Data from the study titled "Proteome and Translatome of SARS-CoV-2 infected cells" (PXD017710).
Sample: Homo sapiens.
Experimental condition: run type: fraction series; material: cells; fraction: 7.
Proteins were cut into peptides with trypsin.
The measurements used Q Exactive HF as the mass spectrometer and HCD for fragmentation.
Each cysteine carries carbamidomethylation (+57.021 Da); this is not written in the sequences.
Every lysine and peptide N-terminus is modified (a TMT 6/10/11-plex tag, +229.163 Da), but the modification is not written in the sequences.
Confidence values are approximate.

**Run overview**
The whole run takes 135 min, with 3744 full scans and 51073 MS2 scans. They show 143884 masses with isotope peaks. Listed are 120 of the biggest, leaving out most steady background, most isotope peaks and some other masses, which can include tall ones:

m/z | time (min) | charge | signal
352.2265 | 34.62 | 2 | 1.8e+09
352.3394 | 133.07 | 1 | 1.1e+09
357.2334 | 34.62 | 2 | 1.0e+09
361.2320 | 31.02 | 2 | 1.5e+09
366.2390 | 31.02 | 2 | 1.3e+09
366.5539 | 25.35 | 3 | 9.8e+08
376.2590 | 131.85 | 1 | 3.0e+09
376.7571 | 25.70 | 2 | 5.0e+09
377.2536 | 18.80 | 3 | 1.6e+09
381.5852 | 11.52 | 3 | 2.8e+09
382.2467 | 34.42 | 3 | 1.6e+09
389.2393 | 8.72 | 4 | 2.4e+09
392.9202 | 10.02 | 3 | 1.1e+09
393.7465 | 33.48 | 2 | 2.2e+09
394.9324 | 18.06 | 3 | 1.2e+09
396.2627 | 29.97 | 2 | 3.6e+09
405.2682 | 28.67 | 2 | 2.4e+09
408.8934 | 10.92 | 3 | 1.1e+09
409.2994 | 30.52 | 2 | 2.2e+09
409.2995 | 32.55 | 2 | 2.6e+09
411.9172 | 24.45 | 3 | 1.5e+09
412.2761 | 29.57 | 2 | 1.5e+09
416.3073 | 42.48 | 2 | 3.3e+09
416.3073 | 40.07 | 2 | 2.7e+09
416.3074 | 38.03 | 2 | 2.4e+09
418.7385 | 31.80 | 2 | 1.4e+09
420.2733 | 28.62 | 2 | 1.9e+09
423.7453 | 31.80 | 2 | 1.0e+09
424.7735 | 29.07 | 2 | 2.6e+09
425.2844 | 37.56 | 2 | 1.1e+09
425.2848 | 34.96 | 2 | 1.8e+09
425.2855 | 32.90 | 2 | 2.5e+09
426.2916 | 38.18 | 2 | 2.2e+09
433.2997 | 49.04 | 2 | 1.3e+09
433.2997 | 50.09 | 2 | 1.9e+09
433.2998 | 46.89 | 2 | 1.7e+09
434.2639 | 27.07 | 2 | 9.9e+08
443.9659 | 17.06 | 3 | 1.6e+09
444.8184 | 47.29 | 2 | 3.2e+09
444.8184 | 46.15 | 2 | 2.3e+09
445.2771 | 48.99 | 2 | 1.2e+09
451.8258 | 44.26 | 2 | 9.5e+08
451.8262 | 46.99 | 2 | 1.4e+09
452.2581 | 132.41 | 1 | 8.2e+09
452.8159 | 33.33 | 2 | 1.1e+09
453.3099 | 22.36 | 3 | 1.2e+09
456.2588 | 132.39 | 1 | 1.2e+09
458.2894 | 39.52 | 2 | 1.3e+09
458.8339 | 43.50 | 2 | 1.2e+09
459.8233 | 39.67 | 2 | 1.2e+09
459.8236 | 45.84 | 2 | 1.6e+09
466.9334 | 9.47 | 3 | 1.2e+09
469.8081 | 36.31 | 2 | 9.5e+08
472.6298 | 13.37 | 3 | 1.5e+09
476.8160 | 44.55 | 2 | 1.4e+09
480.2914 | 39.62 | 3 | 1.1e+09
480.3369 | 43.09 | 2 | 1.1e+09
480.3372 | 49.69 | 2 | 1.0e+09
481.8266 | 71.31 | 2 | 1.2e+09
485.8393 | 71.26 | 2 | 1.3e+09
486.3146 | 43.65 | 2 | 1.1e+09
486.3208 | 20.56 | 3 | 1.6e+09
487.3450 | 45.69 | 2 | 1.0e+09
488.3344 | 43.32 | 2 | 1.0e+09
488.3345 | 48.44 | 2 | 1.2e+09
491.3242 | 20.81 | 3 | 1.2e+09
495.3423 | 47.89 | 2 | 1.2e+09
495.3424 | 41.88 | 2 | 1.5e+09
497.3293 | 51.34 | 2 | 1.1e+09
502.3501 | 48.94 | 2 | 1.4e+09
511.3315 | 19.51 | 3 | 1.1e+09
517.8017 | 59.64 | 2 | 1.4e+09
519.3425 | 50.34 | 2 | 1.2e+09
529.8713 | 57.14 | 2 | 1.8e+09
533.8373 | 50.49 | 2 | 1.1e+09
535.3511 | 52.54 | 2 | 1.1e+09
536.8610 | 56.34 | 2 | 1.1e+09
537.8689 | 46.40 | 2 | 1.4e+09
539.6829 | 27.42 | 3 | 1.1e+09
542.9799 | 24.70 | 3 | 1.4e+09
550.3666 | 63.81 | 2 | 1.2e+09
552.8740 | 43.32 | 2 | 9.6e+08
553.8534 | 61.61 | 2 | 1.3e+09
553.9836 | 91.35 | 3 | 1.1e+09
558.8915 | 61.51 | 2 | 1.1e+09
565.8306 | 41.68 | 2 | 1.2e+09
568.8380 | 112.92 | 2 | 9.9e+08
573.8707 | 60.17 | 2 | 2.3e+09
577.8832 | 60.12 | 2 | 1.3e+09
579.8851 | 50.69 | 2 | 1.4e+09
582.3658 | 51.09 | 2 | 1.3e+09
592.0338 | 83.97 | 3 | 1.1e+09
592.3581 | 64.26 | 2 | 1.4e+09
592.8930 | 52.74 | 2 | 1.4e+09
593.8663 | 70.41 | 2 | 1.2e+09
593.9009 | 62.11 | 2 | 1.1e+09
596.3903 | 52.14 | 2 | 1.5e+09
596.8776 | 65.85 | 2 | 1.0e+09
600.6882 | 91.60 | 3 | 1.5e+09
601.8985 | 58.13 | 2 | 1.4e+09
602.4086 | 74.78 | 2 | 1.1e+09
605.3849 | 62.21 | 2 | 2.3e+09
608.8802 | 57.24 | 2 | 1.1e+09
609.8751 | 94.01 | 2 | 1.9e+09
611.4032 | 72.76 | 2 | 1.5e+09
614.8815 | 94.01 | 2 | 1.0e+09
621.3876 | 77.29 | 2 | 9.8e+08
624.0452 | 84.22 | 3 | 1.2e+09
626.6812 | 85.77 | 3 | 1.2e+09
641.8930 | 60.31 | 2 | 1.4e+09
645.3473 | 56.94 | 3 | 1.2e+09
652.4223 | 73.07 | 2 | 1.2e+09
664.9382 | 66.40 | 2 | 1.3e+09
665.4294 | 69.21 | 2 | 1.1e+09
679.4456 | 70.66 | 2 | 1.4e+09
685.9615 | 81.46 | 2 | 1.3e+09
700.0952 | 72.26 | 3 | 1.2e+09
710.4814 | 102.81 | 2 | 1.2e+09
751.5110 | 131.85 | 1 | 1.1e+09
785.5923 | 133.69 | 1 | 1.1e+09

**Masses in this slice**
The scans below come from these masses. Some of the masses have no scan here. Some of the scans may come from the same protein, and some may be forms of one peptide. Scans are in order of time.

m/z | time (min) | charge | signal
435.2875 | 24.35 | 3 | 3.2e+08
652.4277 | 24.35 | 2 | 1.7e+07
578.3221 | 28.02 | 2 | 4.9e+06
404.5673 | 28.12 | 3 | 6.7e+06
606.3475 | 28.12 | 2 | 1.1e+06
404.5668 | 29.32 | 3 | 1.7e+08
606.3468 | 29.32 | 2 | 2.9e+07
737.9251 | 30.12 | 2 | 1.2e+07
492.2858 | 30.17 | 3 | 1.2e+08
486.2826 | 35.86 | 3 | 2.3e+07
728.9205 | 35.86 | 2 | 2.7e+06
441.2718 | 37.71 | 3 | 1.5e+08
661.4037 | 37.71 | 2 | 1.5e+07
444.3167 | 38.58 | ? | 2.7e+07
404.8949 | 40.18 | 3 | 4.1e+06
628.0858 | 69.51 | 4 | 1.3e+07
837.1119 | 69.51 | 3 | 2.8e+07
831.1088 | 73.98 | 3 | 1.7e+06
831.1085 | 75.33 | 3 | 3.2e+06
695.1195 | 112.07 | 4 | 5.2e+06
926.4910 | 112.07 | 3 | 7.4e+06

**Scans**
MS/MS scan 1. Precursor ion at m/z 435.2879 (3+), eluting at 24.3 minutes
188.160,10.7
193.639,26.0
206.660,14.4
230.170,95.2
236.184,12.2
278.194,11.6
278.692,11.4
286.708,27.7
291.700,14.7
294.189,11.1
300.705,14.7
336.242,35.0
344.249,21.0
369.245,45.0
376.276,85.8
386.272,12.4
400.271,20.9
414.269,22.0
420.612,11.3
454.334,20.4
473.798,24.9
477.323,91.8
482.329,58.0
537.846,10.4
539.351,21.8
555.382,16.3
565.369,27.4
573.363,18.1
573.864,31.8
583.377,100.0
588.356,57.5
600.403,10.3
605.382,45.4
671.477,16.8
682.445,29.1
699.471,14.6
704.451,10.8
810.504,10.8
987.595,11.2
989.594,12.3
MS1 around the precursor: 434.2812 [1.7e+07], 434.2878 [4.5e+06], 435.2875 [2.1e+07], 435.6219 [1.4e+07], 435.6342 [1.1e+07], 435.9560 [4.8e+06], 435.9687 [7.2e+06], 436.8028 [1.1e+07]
Annotation:
376.276  y1 +K
477.323  y2 +T
605.382  y3 +Q
704.451  y4 +V
386.272  b1 +R
193.639  b1^2
600.403  b3 +LT
300.705  b3^2
699.471  b4 +V
414.269  b5^2 +Q
588.356  y3-NH3
294.189  y3-H2O^2
482.329  b2-NH3
583.377  b3-NH3
291.700  b3-H2O^2
682.445  b4-NH3
810.504  b5-NH3
671.477  a4
230.170  whole tag
Interpretation: RLTVQTK - high

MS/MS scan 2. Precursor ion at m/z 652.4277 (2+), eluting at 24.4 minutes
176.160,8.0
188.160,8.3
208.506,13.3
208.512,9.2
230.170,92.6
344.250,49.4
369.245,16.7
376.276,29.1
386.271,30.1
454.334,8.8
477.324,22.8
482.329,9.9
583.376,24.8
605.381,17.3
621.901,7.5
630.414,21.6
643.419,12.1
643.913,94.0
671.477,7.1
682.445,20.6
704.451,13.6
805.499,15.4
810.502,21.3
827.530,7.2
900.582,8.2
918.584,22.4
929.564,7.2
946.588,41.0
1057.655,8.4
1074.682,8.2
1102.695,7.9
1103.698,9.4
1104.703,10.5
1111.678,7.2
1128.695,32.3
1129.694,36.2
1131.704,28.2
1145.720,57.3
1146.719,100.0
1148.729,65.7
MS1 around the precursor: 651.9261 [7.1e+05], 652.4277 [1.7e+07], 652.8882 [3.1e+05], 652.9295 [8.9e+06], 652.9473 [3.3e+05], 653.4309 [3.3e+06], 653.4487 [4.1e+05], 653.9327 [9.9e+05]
Same neutral mass as scan 1, at another charge and at about the same time. The peaks in common include scan 1's b1, y1, y2, y3 and y4.
Annotation:
376.276  y1 +K
477.324  y2 +T
605.381  y3 +Q
704.451  y4 +V
805.499  y5 +T
918.584  y6 +L
386.271  b1 +R
827.530  b5
482.329  b2-NH3
583.376  b3-NH3
682.445  b4-NH3
810.502  b5-NH3
643.419  parent-H2O^2
643.913  parent-NH3^2
230.170  whole tag
Interpretation: RLTVQTK - high

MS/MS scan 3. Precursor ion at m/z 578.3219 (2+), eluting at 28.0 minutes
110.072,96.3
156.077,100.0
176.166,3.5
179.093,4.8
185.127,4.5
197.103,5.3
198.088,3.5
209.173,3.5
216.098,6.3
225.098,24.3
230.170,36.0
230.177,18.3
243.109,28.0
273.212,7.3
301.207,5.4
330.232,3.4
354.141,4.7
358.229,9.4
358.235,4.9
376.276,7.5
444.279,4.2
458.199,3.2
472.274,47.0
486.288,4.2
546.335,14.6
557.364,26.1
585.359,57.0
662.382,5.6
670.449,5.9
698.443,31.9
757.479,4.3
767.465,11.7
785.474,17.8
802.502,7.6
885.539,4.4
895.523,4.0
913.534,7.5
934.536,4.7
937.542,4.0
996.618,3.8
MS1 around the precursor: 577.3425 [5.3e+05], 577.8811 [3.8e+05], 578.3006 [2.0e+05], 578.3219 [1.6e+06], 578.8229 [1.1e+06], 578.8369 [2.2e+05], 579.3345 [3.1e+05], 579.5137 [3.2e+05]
Annotation:
156.077  y1 +H
243.109  y2 +S
458.199  y4 +SQ
358.229  b1 +Q
472.274  b2 +N
585.359  b3 +L
698.443  b4 +L
785.474  b5 +S
913.534  b6 +Q
225.098  y2-H2O
354.141  y3-NH3
767.465  b5-H2O
895.523  b6-H2O
330.232  a1
444.279  a2
557.364  a3
670.449  a4
757.479  a5
885.539  a6
198.088  internal SQ-H2O
216.098  internal SQ
110.072  imm H
230.170  whole tag
Interpretation: QNLLSQSH - high

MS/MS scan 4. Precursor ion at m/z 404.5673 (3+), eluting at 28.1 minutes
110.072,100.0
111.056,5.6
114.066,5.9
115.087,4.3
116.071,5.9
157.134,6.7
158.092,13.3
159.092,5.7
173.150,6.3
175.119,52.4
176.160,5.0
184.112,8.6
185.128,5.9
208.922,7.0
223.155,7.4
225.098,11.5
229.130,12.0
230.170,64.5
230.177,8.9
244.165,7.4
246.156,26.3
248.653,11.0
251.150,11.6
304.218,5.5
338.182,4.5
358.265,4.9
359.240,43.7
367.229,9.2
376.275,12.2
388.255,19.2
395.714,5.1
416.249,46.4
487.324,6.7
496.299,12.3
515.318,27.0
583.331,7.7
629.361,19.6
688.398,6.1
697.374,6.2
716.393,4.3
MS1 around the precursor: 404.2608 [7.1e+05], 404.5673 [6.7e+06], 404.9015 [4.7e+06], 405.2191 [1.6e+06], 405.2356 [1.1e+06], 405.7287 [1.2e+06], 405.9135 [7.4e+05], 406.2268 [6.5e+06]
Annotation:
175.119  y1 +R
246.156  y2 +A
359.240  y3 +L
496.299  y4 +H
248.653  y4^2
583.331  y5 +S
697.374  y6 +N
416.249  b1 +W
515.318  b2 +V
629.361  b3 +N
716.393  b4 +S
158.092  y1-NH3
229.130  y2-NH3
388.255  a1
487.324  a2
688.398  a4
157.134  internal LA-CO
185.128  internal LA
223.155  internal HL-CO
225.098  internal SH
251.150  internal HL
338.182  internal SHL
110.072  imm H
159.092  imm W
230.170  whole tag
Interpretation: WVNSHLAR - high

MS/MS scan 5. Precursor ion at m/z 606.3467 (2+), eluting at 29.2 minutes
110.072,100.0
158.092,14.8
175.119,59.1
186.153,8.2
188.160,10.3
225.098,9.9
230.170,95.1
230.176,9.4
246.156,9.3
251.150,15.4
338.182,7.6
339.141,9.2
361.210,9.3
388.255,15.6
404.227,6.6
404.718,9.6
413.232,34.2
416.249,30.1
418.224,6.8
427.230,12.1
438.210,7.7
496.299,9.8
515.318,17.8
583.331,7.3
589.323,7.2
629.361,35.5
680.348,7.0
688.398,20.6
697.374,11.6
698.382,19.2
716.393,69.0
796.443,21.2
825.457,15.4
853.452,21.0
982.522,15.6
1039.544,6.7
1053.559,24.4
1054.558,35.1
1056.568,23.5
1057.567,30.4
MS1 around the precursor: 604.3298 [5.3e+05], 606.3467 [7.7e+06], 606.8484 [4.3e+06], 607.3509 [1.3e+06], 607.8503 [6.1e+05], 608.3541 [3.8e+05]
The same neutral mass as scan 4, at another charge. Recurring here: that scan's b2, b3, b4, y1, y2, y4, y5 and y6.
Annotation:
175.119  y1 +R
246.156  y2 +A
496.299  y4 +HL
583.331  y5 +S
697.374  y6 +N
796.443  y7 +V
416.249  b1 +W
515.318  b2 +V
629.361  b3 +N
716.393  b4 +S
853.452  b5 +H
427.230  b5^2
158.092  y1-NH3
680.348  y6-NH3
698.382  b4-H2O
418.224  b5-H2O^2
388.255  a1
688.398  a4
825.457  a5
225.098  internal SH
251.150  internal HL
338.182  internal SHL
339.141  internal NSH
438.210  internal VNSH
110.072  imm H
230.170  whole tag
Interpretation: WVNSHLAR - high

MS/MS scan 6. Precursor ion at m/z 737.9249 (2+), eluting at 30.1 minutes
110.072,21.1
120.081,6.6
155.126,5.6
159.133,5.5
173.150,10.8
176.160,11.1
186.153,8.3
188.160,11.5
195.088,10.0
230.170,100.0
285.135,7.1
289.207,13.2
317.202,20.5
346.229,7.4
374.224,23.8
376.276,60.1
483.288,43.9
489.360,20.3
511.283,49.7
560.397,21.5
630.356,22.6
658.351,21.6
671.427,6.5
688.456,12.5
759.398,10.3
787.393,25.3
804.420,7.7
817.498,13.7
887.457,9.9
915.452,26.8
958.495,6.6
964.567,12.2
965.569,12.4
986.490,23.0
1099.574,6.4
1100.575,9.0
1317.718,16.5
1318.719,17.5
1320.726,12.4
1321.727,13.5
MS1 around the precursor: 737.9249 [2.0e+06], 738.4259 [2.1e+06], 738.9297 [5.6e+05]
Annotation:
376.276  y1 +K
489.360  y2 +I
560.397  y3 +A
688.456  y4 +Q
817.498  y5 +E
964.567  y6 +F
317.202  b1 +S
374.224  b2 +G
511.283  b3 +H
658.351  b4 +F
787.393  b5 +E
915.452  b6 +Q
986.490  b7 +A
1099.574  b8 +I
671.427  y4-NH3
289.207  a1
346.229  a2
483.288  a3
630.356  a4
759.398  a5
887.457  a6
958.495  a7
195.088  internal GH
285.135  internal HF
110.072  imm H
120.081  imm F
230.170  whole tag
965.569  y6 13C
Interpretation: SGHFEQAIK - high

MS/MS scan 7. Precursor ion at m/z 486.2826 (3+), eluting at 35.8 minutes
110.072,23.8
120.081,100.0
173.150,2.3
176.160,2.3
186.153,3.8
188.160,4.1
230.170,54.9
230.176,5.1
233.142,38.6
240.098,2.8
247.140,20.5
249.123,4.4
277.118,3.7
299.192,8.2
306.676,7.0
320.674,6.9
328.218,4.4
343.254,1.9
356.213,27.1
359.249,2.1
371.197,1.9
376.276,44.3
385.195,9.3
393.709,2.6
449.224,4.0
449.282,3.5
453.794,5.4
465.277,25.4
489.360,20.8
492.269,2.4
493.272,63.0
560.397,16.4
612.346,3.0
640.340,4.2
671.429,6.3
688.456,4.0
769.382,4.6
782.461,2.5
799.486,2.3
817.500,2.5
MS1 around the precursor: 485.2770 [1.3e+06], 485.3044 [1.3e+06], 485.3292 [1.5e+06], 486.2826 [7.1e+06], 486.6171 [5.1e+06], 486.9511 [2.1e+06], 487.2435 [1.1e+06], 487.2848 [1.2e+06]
Against scan 6, this peptide measures about 18.01 Da lighter. Shared peaks include that scan's y1, y2, y3, y4 and y5. Moved by the same mass: scan 6's b1 to 299.192, b2 to 356.213, b3 to 493.272, b4 to 640.340, b5 to 769.382.
Annotation:
376.276  y1 +K
489.360  y2 +I
560.397  y3 +A
688.456  y4 +Q
817.500  y5 +E
299.192  b1 +S[Dehydrated]
356.213  b2 +G
493.272  b3 +H
247.140  b3^2
640.340  b4 +F
320.674  b4^2
769.382  b5 +E
385.195  b5^2
449.224  b6^2 +Q
359.249  y1-NH3
671.429  y4-NH3
799.486  y5-H2O
328.218  a2
465.277  a3
612.346  a4
249.123  internal FE-CO
277.118  internal FE
110.072  imm H
120.081  imm F
230.170  whole tag
Interpretation: S[Dehydrated]GHFEQAIK - fairly high

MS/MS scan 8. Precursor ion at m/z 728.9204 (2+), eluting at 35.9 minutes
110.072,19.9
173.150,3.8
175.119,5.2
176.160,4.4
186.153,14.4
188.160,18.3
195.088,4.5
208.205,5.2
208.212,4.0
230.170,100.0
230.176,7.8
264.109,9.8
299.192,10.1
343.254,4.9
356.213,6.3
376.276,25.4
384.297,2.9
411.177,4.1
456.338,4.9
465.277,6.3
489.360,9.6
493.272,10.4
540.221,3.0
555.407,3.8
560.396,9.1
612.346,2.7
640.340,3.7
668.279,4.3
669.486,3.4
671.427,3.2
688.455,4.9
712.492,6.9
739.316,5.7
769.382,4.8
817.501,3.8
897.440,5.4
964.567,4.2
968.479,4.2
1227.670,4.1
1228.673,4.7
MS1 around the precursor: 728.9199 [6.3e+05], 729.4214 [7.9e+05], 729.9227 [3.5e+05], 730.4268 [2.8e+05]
Same neutral mass as scan 7, at another charge and at about the same time. Recurring here: that scan's b3, b4, b5, y1, y2, y3, y4 and y5.
Annotation:
376.276  y1 +K
489.360  y2 +I
560.396  y3 +A
688.455  y4 +Q
817.501  y5 +E
964.567  y6 +F
299.192  b1 +S[Dehydrated]
356.213  b2 +G
493.272  b3 +H
640.340  b4 +F
769.382  b5 +E
897.440  b6 +Q
968.479  b7 +A
671.427  y4-NH3
465.277  a3
612.346  a4
110.072  imm H
230.170  whole tag
Interpretation: S[Dehydrated]GHFEQAIK - fairly high

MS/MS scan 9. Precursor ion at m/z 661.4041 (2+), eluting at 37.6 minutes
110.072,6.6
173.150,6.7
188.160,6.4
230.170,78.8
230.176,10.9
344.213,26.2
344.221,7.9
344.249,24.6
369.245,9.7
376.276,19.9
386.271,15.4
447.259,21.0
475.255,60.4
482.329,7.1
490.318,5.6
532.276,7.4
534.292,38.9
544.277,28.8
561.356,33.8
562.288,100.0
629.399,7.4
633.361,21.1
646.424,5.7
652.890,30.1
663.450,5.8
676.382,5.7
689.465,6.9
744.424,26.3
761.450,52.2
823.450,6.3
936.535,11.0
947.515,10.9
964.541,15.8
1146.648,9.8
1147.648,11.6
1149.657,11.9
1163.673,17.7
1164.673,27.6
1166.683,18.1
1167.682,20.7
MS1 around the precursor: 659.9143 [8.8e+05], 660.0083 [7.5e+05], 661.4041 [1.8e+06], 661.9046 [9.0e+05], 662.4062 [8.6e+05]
Annotation:
376.276  y1 +K
490.318  y2 +N
561.356  y3 +A
676.382  y4 +D
823.450  y5 +F
936.535  y6 +L
386.271  b1 +R
646.424  b3 +LF
761.450  b4 +D
482.329  b2-NH3
629.399  b3-NH3
744.424  b4-NH3
652.890  parent-NH3^2
230.170  whole tag
Interpretation: RLFDANK - high

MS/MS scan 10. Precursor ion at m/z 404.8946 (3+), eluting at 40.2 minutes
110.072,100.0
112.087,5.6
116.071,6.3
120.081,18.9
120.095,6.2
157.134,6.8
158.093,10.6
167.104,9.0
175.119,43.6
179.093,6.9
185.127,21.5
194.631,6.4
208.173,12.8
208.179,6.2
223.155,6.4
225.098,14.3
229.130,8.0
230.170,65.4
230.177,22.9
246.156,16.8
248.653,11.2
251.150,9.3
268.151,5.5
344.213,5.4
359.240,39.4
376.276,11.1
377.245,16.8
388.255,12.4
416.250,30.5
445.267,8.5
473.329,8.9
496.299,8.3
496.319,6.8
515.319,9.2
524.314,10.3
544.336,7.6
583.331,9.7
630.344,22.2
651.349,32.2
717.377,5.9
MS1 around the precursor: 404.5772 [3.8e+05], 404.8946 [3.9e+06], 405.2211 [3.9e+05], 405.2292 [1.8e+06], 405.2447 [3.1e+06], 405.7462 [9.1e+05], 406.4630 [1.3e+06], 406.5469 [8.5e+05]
Against scan 4, the neutral mass is about 0.98 Da heavier. Shared peaks include that scan's b1, b2, y1, y2, y3, y4, y4^2 and y5. Moved by the same mass: scan 4's b3 to 630.344, b4 to 717.377.
Annotation:
175.119  y1 +R
246.156  y2 +A
359.240  y3 +L
496.299  y4 +H
248.653  y4^2
583.331  y5 +S
416.250  b1 +W
515.319  b2 +V
630.344  b3 +N[Deamidated]
717.377  b4 +S
158.093  y1-NH3
229.130  y2-NH3
388.255  a1
157.134  internal LA-CO
185.127  internal LA
223.155  internal HL-CO
225.098  internal SH
251.150  internal HL
110.072  imm H
112.087  imm R-NH3
230.170  whole tag
Interpretation: WVN[Deamidated]SHLAR - high

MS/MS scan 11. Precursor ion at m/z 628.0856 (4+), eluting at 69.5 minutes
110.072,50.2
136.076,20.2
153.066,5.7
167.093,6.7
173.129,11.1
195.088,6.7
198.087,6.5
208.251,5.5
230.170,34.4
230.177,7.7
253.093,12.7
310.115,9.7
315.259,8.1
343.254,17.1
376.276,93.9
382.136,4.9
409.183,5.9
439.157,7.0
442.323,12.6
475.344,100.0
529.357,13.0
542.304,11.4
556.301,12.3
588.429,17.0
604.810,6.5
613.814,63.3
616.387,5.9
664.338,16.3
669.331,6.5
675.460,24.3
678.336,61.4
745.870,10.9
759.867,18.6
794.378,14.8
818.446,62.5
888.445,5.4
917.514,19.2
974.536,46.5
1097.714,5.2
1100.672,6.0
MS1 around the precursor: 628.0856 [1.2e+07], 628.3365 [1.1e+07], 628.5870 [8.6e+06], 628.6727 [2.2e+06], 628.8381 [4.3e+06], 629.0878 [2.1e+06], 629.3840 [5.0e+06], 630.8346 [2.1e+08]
Annotation:
376.276  y1 +K
475.344  y2 +V
588.429  y3 +L
675.460  y4 +S
343.254  b1 +I
442.323  b2 +V
529.357  b3 +S
616.387  b4 +S
818.446  b6 +SD
917.514  b7 +V
974.536  b8 +G
556.301  b9^2 +H
613.814  b10^2 +D
678.336  b11^2 +E
759.867  b12^2 +Y
604.810  b10-H2O^2
669.331  b11-H2O^2
794.378  b13-H2O^2
315.259  a1
167.093  internal GH-CO
195.088  internal GH
253.093  internal HD
310.115  internal GHD
382.136  internal HDE
409.183  internal DVGH
439.157  internal GHDE
110.072  imm H
136.076  imm Y
230.170  whole tag
Interpretation: IVSSSDVGHDEYSTQSLVK - high

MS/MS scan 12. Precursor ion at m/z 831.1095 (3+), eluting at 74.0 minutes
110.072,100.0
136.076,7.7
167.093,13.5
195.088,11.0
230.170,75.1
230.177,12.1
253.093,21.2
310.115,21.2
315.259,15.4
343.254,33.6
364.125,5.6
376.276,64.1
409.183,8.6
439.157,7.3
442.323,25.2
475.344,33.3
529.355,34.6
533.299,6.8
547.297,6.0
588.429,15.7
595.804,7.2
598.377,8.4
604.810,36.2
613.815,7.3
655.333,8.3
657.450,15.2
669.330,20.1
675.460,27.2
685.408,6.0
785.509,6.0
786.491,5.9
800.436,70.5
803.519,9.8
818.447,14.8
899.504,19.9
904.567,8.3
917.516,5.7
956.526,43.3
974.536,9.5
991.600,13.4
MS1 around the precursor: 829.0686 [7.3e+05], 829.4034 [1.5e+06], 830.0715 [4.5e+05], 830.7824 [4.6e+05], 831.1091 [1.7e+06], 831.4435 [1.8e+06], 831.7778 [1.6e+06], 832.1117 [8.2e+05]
Annotation: none
Interpretation: not identified

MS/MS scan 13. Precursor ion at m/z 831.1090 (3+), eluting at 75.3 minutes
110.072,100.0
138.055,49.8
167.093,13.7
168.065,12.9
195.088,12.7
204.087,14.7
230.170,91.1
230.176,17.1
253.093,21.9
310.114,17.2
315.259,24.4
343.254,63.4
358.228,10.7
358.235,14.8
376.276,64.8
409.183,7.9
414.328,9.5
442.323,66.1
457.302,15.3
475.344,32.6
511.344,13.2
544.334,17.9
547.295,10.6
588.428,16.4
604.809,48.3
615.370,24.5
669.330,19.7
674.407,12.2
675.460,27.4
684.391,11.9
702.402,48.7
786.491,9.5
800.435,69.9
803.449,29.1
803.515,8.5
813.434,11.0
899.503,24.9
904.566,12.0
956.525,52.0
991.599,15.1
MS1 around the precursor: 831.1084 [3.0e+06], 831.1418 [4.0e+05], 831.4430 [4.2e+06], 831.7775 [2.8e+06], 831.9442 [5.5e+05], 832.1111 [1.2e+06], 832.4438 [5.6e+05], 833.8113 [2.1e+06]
Against scan 11, this peptide measures about 18.01 Da lighter. Recurring here: that scan's b1, b2, y1, y2, y3 and y4. Moved by the same mass, divided by the ion's charge: that scan's b3 to 511.344, b6 to 800.435, b7 to 899.503, b8 to 956.525, b9^2 to 547.295.
Annotation:
376.276  y1 +K
475.344  y2 +V
588.428  y3 +L
675.460  y4 +S
803.515  y5 +Q
904.566  y6 +T
991.599  y7 +S
343.254  b1 +I
442.323  b2 +V
511.344  b3 +S[Dehydrated]
800.435  b6 +SSD
899.503  b7 +V
956.525  b8 +G
547.295  b9^2 +H
604.809  b10^2 +D
669.330  b11^2 +E
786.491  y5-NH3
315.259  a1
414.328  a2
167.093  internal GH-CO
195.088  internal GH
253.093  internal HD
310.114  internal GHD
409.183  internal DVGH
110.072  imm H
230.170  whole tag
Interpretation: IVS[Dehydrated]SSDVGHDEYSTQSLVK - medium; else IVSS[Dehydrated]SDVGHDEYSTQSLVK - very low; else IVSSS[Dehydrated]DVGHDEYSTQSLVK - very low
These differ only in where the modification sits.

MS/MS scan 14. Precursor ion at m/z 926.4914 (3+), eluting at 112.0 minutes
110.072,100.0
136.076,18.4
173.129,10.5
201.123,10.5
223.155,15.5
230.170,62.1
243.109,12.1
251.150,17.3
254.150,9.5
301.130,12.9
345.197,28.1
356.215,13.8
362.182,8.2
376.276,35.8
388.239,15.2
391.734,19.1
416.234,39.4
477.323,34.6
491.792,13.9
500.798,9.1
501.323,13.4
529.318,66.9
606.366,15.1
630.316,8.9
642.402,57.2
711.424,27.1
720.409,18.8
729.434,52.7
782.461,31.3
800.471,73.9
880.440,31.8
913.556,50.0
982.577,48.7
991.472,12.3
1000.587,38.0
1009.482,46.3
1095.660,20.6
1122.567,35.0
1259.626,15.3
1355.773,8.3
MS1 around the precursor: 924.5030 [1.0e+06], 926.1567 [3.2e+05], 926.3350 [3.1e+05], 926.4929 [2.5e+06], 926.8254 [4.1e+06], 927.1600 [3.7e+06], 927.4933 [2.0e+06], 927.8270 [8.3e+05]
Annotation:
376.276  y1 +K
477.323  y2 +T
606.366  y3 +E
720.409  y4 +N
880.440  y5 +C
1009.482  y6 +E
1122.567  y7 +L
1259.626  y8 +H
630.316  y8^2
345.197  b1 +D
416.234  b2 +A
529.318  b3 +L
642.402  b4 +L
729.434  b5 +S
800.471  b6 +A
913.556  b7 +L
1000.587  b8 +S
1355.773  b11 +IQN
991.472  y6-H2O
711.424  b5-H2O
782.461  b6-H2O
982.577  b8-H2O
1095.660  b9-H2O
388.239  a2
501.323  a3
173.129  internal LS-CO
201.123  internal LS
223.155  internal HL-CO
243.109  internal QN
251.150  internal HL
301.130  internal YH
110.072  imm H
136.076  imm Y
230.170  whole tag
Interpretation: DALLSALSIQNYHLECNETK - high

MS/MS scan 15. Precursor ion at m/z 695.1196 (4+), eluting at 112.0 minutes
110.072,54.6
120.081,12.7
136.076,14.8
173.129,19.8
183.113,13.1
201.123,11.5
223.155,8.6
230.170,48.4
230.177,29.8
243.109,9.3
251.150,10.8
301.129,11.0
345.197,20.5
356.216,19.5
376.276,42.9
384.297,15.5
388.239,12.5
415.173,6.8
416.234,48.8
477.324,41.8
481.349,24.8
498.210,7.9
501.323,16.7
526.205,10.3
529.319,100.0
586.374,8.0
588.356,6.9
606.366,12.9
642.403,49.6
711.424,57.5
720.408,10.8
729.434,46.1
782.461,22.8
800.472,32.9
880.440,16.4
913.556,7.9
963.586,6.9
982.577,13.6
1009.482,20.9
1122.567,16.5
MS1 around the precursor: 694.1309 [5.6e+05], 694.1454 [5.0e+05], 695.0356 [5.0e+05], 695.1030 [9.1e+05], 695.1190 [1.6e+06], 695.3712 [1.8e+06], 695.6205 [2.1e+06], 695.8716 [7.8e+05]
Same neutral mass as scan 14, at another charge and at about the same time. Shared peaks include that scan's b7, y1, y2, y3, y4, y5, y6 and y7.
Annotation:
376.276  y1 +K
477.324  y2 +T
606.366  y3 +E
720.408  y4 +N
880.440  y5 +C
1009.482  y6 +E
1122.567  y7 +L
345.197  b1 +D
416.234  b2 +A
529.319  b3 +L
642.403  b4 +L
729.434  b5 +S
800.472  b6 +A
913.556  b7 +L
588.356  y3-H2O
711.424  b5-H2O
782.461  b6-H2O
982.577  b8-H2O
388.239  a2
501.323  a3
173.129  internal LS-CO
183.113  internal LS-H2O
201.123  internal LS
223.155  internal HL-CO
243.109  internal QN
251.150  internal HL
301.129  internal YH
415.173  internal NYH
110.072  imm H
136.076  imm Y
230.170  whole tag
Interpretation: DALLSALSIQNYHLECNETK - high

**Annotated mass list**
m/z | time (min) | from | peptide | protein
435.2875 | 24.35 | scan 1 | RLTVQTK | SPTBN1
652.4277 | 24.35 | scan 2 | RLTVQTK | SPTBN1
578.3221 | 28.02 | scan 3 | QNLLSQSH | SPTBN1
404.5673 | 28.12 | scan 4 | WVNSHLAR | SPTBN1 (or a close relative)
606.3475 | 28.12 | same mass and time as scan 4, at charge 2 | WVNSHLAR | SPTBN1 (or a close relative)
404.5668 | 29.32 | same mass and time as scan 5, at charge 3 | WVNSHLAR | SPTBN1 (or a close relative)
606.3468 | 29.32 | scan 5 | WVNSHLAR | SPTBN1 (or a close relative)
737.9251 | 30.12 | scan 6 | SGHFEQAIK | SPTBN1
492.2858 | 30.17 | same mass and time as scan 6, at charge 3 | SGHFEQAIK | SPTBN1
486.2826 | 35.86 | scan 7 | S[Dehydrated]GHFEQAIK | SPTBN1
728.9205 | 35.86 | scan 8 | S[Dehydrated]GHFEQAIK | SPTBN1
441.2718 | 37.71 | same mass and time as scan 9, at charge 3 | RLFDANK | SPTBN1 (or a close relative)
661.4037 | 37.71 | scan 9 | RLFDANK | SPTBN1 (or a close relative)
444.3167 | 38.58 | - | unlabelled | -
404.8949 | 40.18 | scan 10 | WVN[Deamidated]SHLAR | SPTBN1 (or a close relative)
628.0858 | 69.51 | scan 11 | IVSSSDVGHDEYSTQSLVK | SPTBN1
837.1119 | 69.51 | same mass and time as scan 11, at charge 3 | IVSSSDVGHDEYSTQSLVK | SPTBN1
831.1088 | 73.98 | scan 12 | unlabelled | -
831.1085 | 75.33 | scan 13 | IVS[Dehydrated]SSDVGHDEYSTQSLVK (site uncertain) | SPTBN1
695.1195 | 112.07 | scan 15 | DALLSALSIQNYHLECNETK | SPTBN1
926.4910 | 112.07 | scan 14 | DALLSALSIQNYHLECNETK | SPTBN1

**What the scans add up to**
- Scans 1, 2, 3, 4, 5, 6, 7, 8, 9, 10, 11, 13, 14 and 15: 7 peptides of Spectrin beta chain, non-erythrocytic 1 (SPTBN1, Q01082). These scans cover residues 63-70, 691-699, 766-784, 949-968, 1162-1169, 1375-1381 and 1460-1466 of its 2364 residues. 2 of the peptides could also come from a close relative.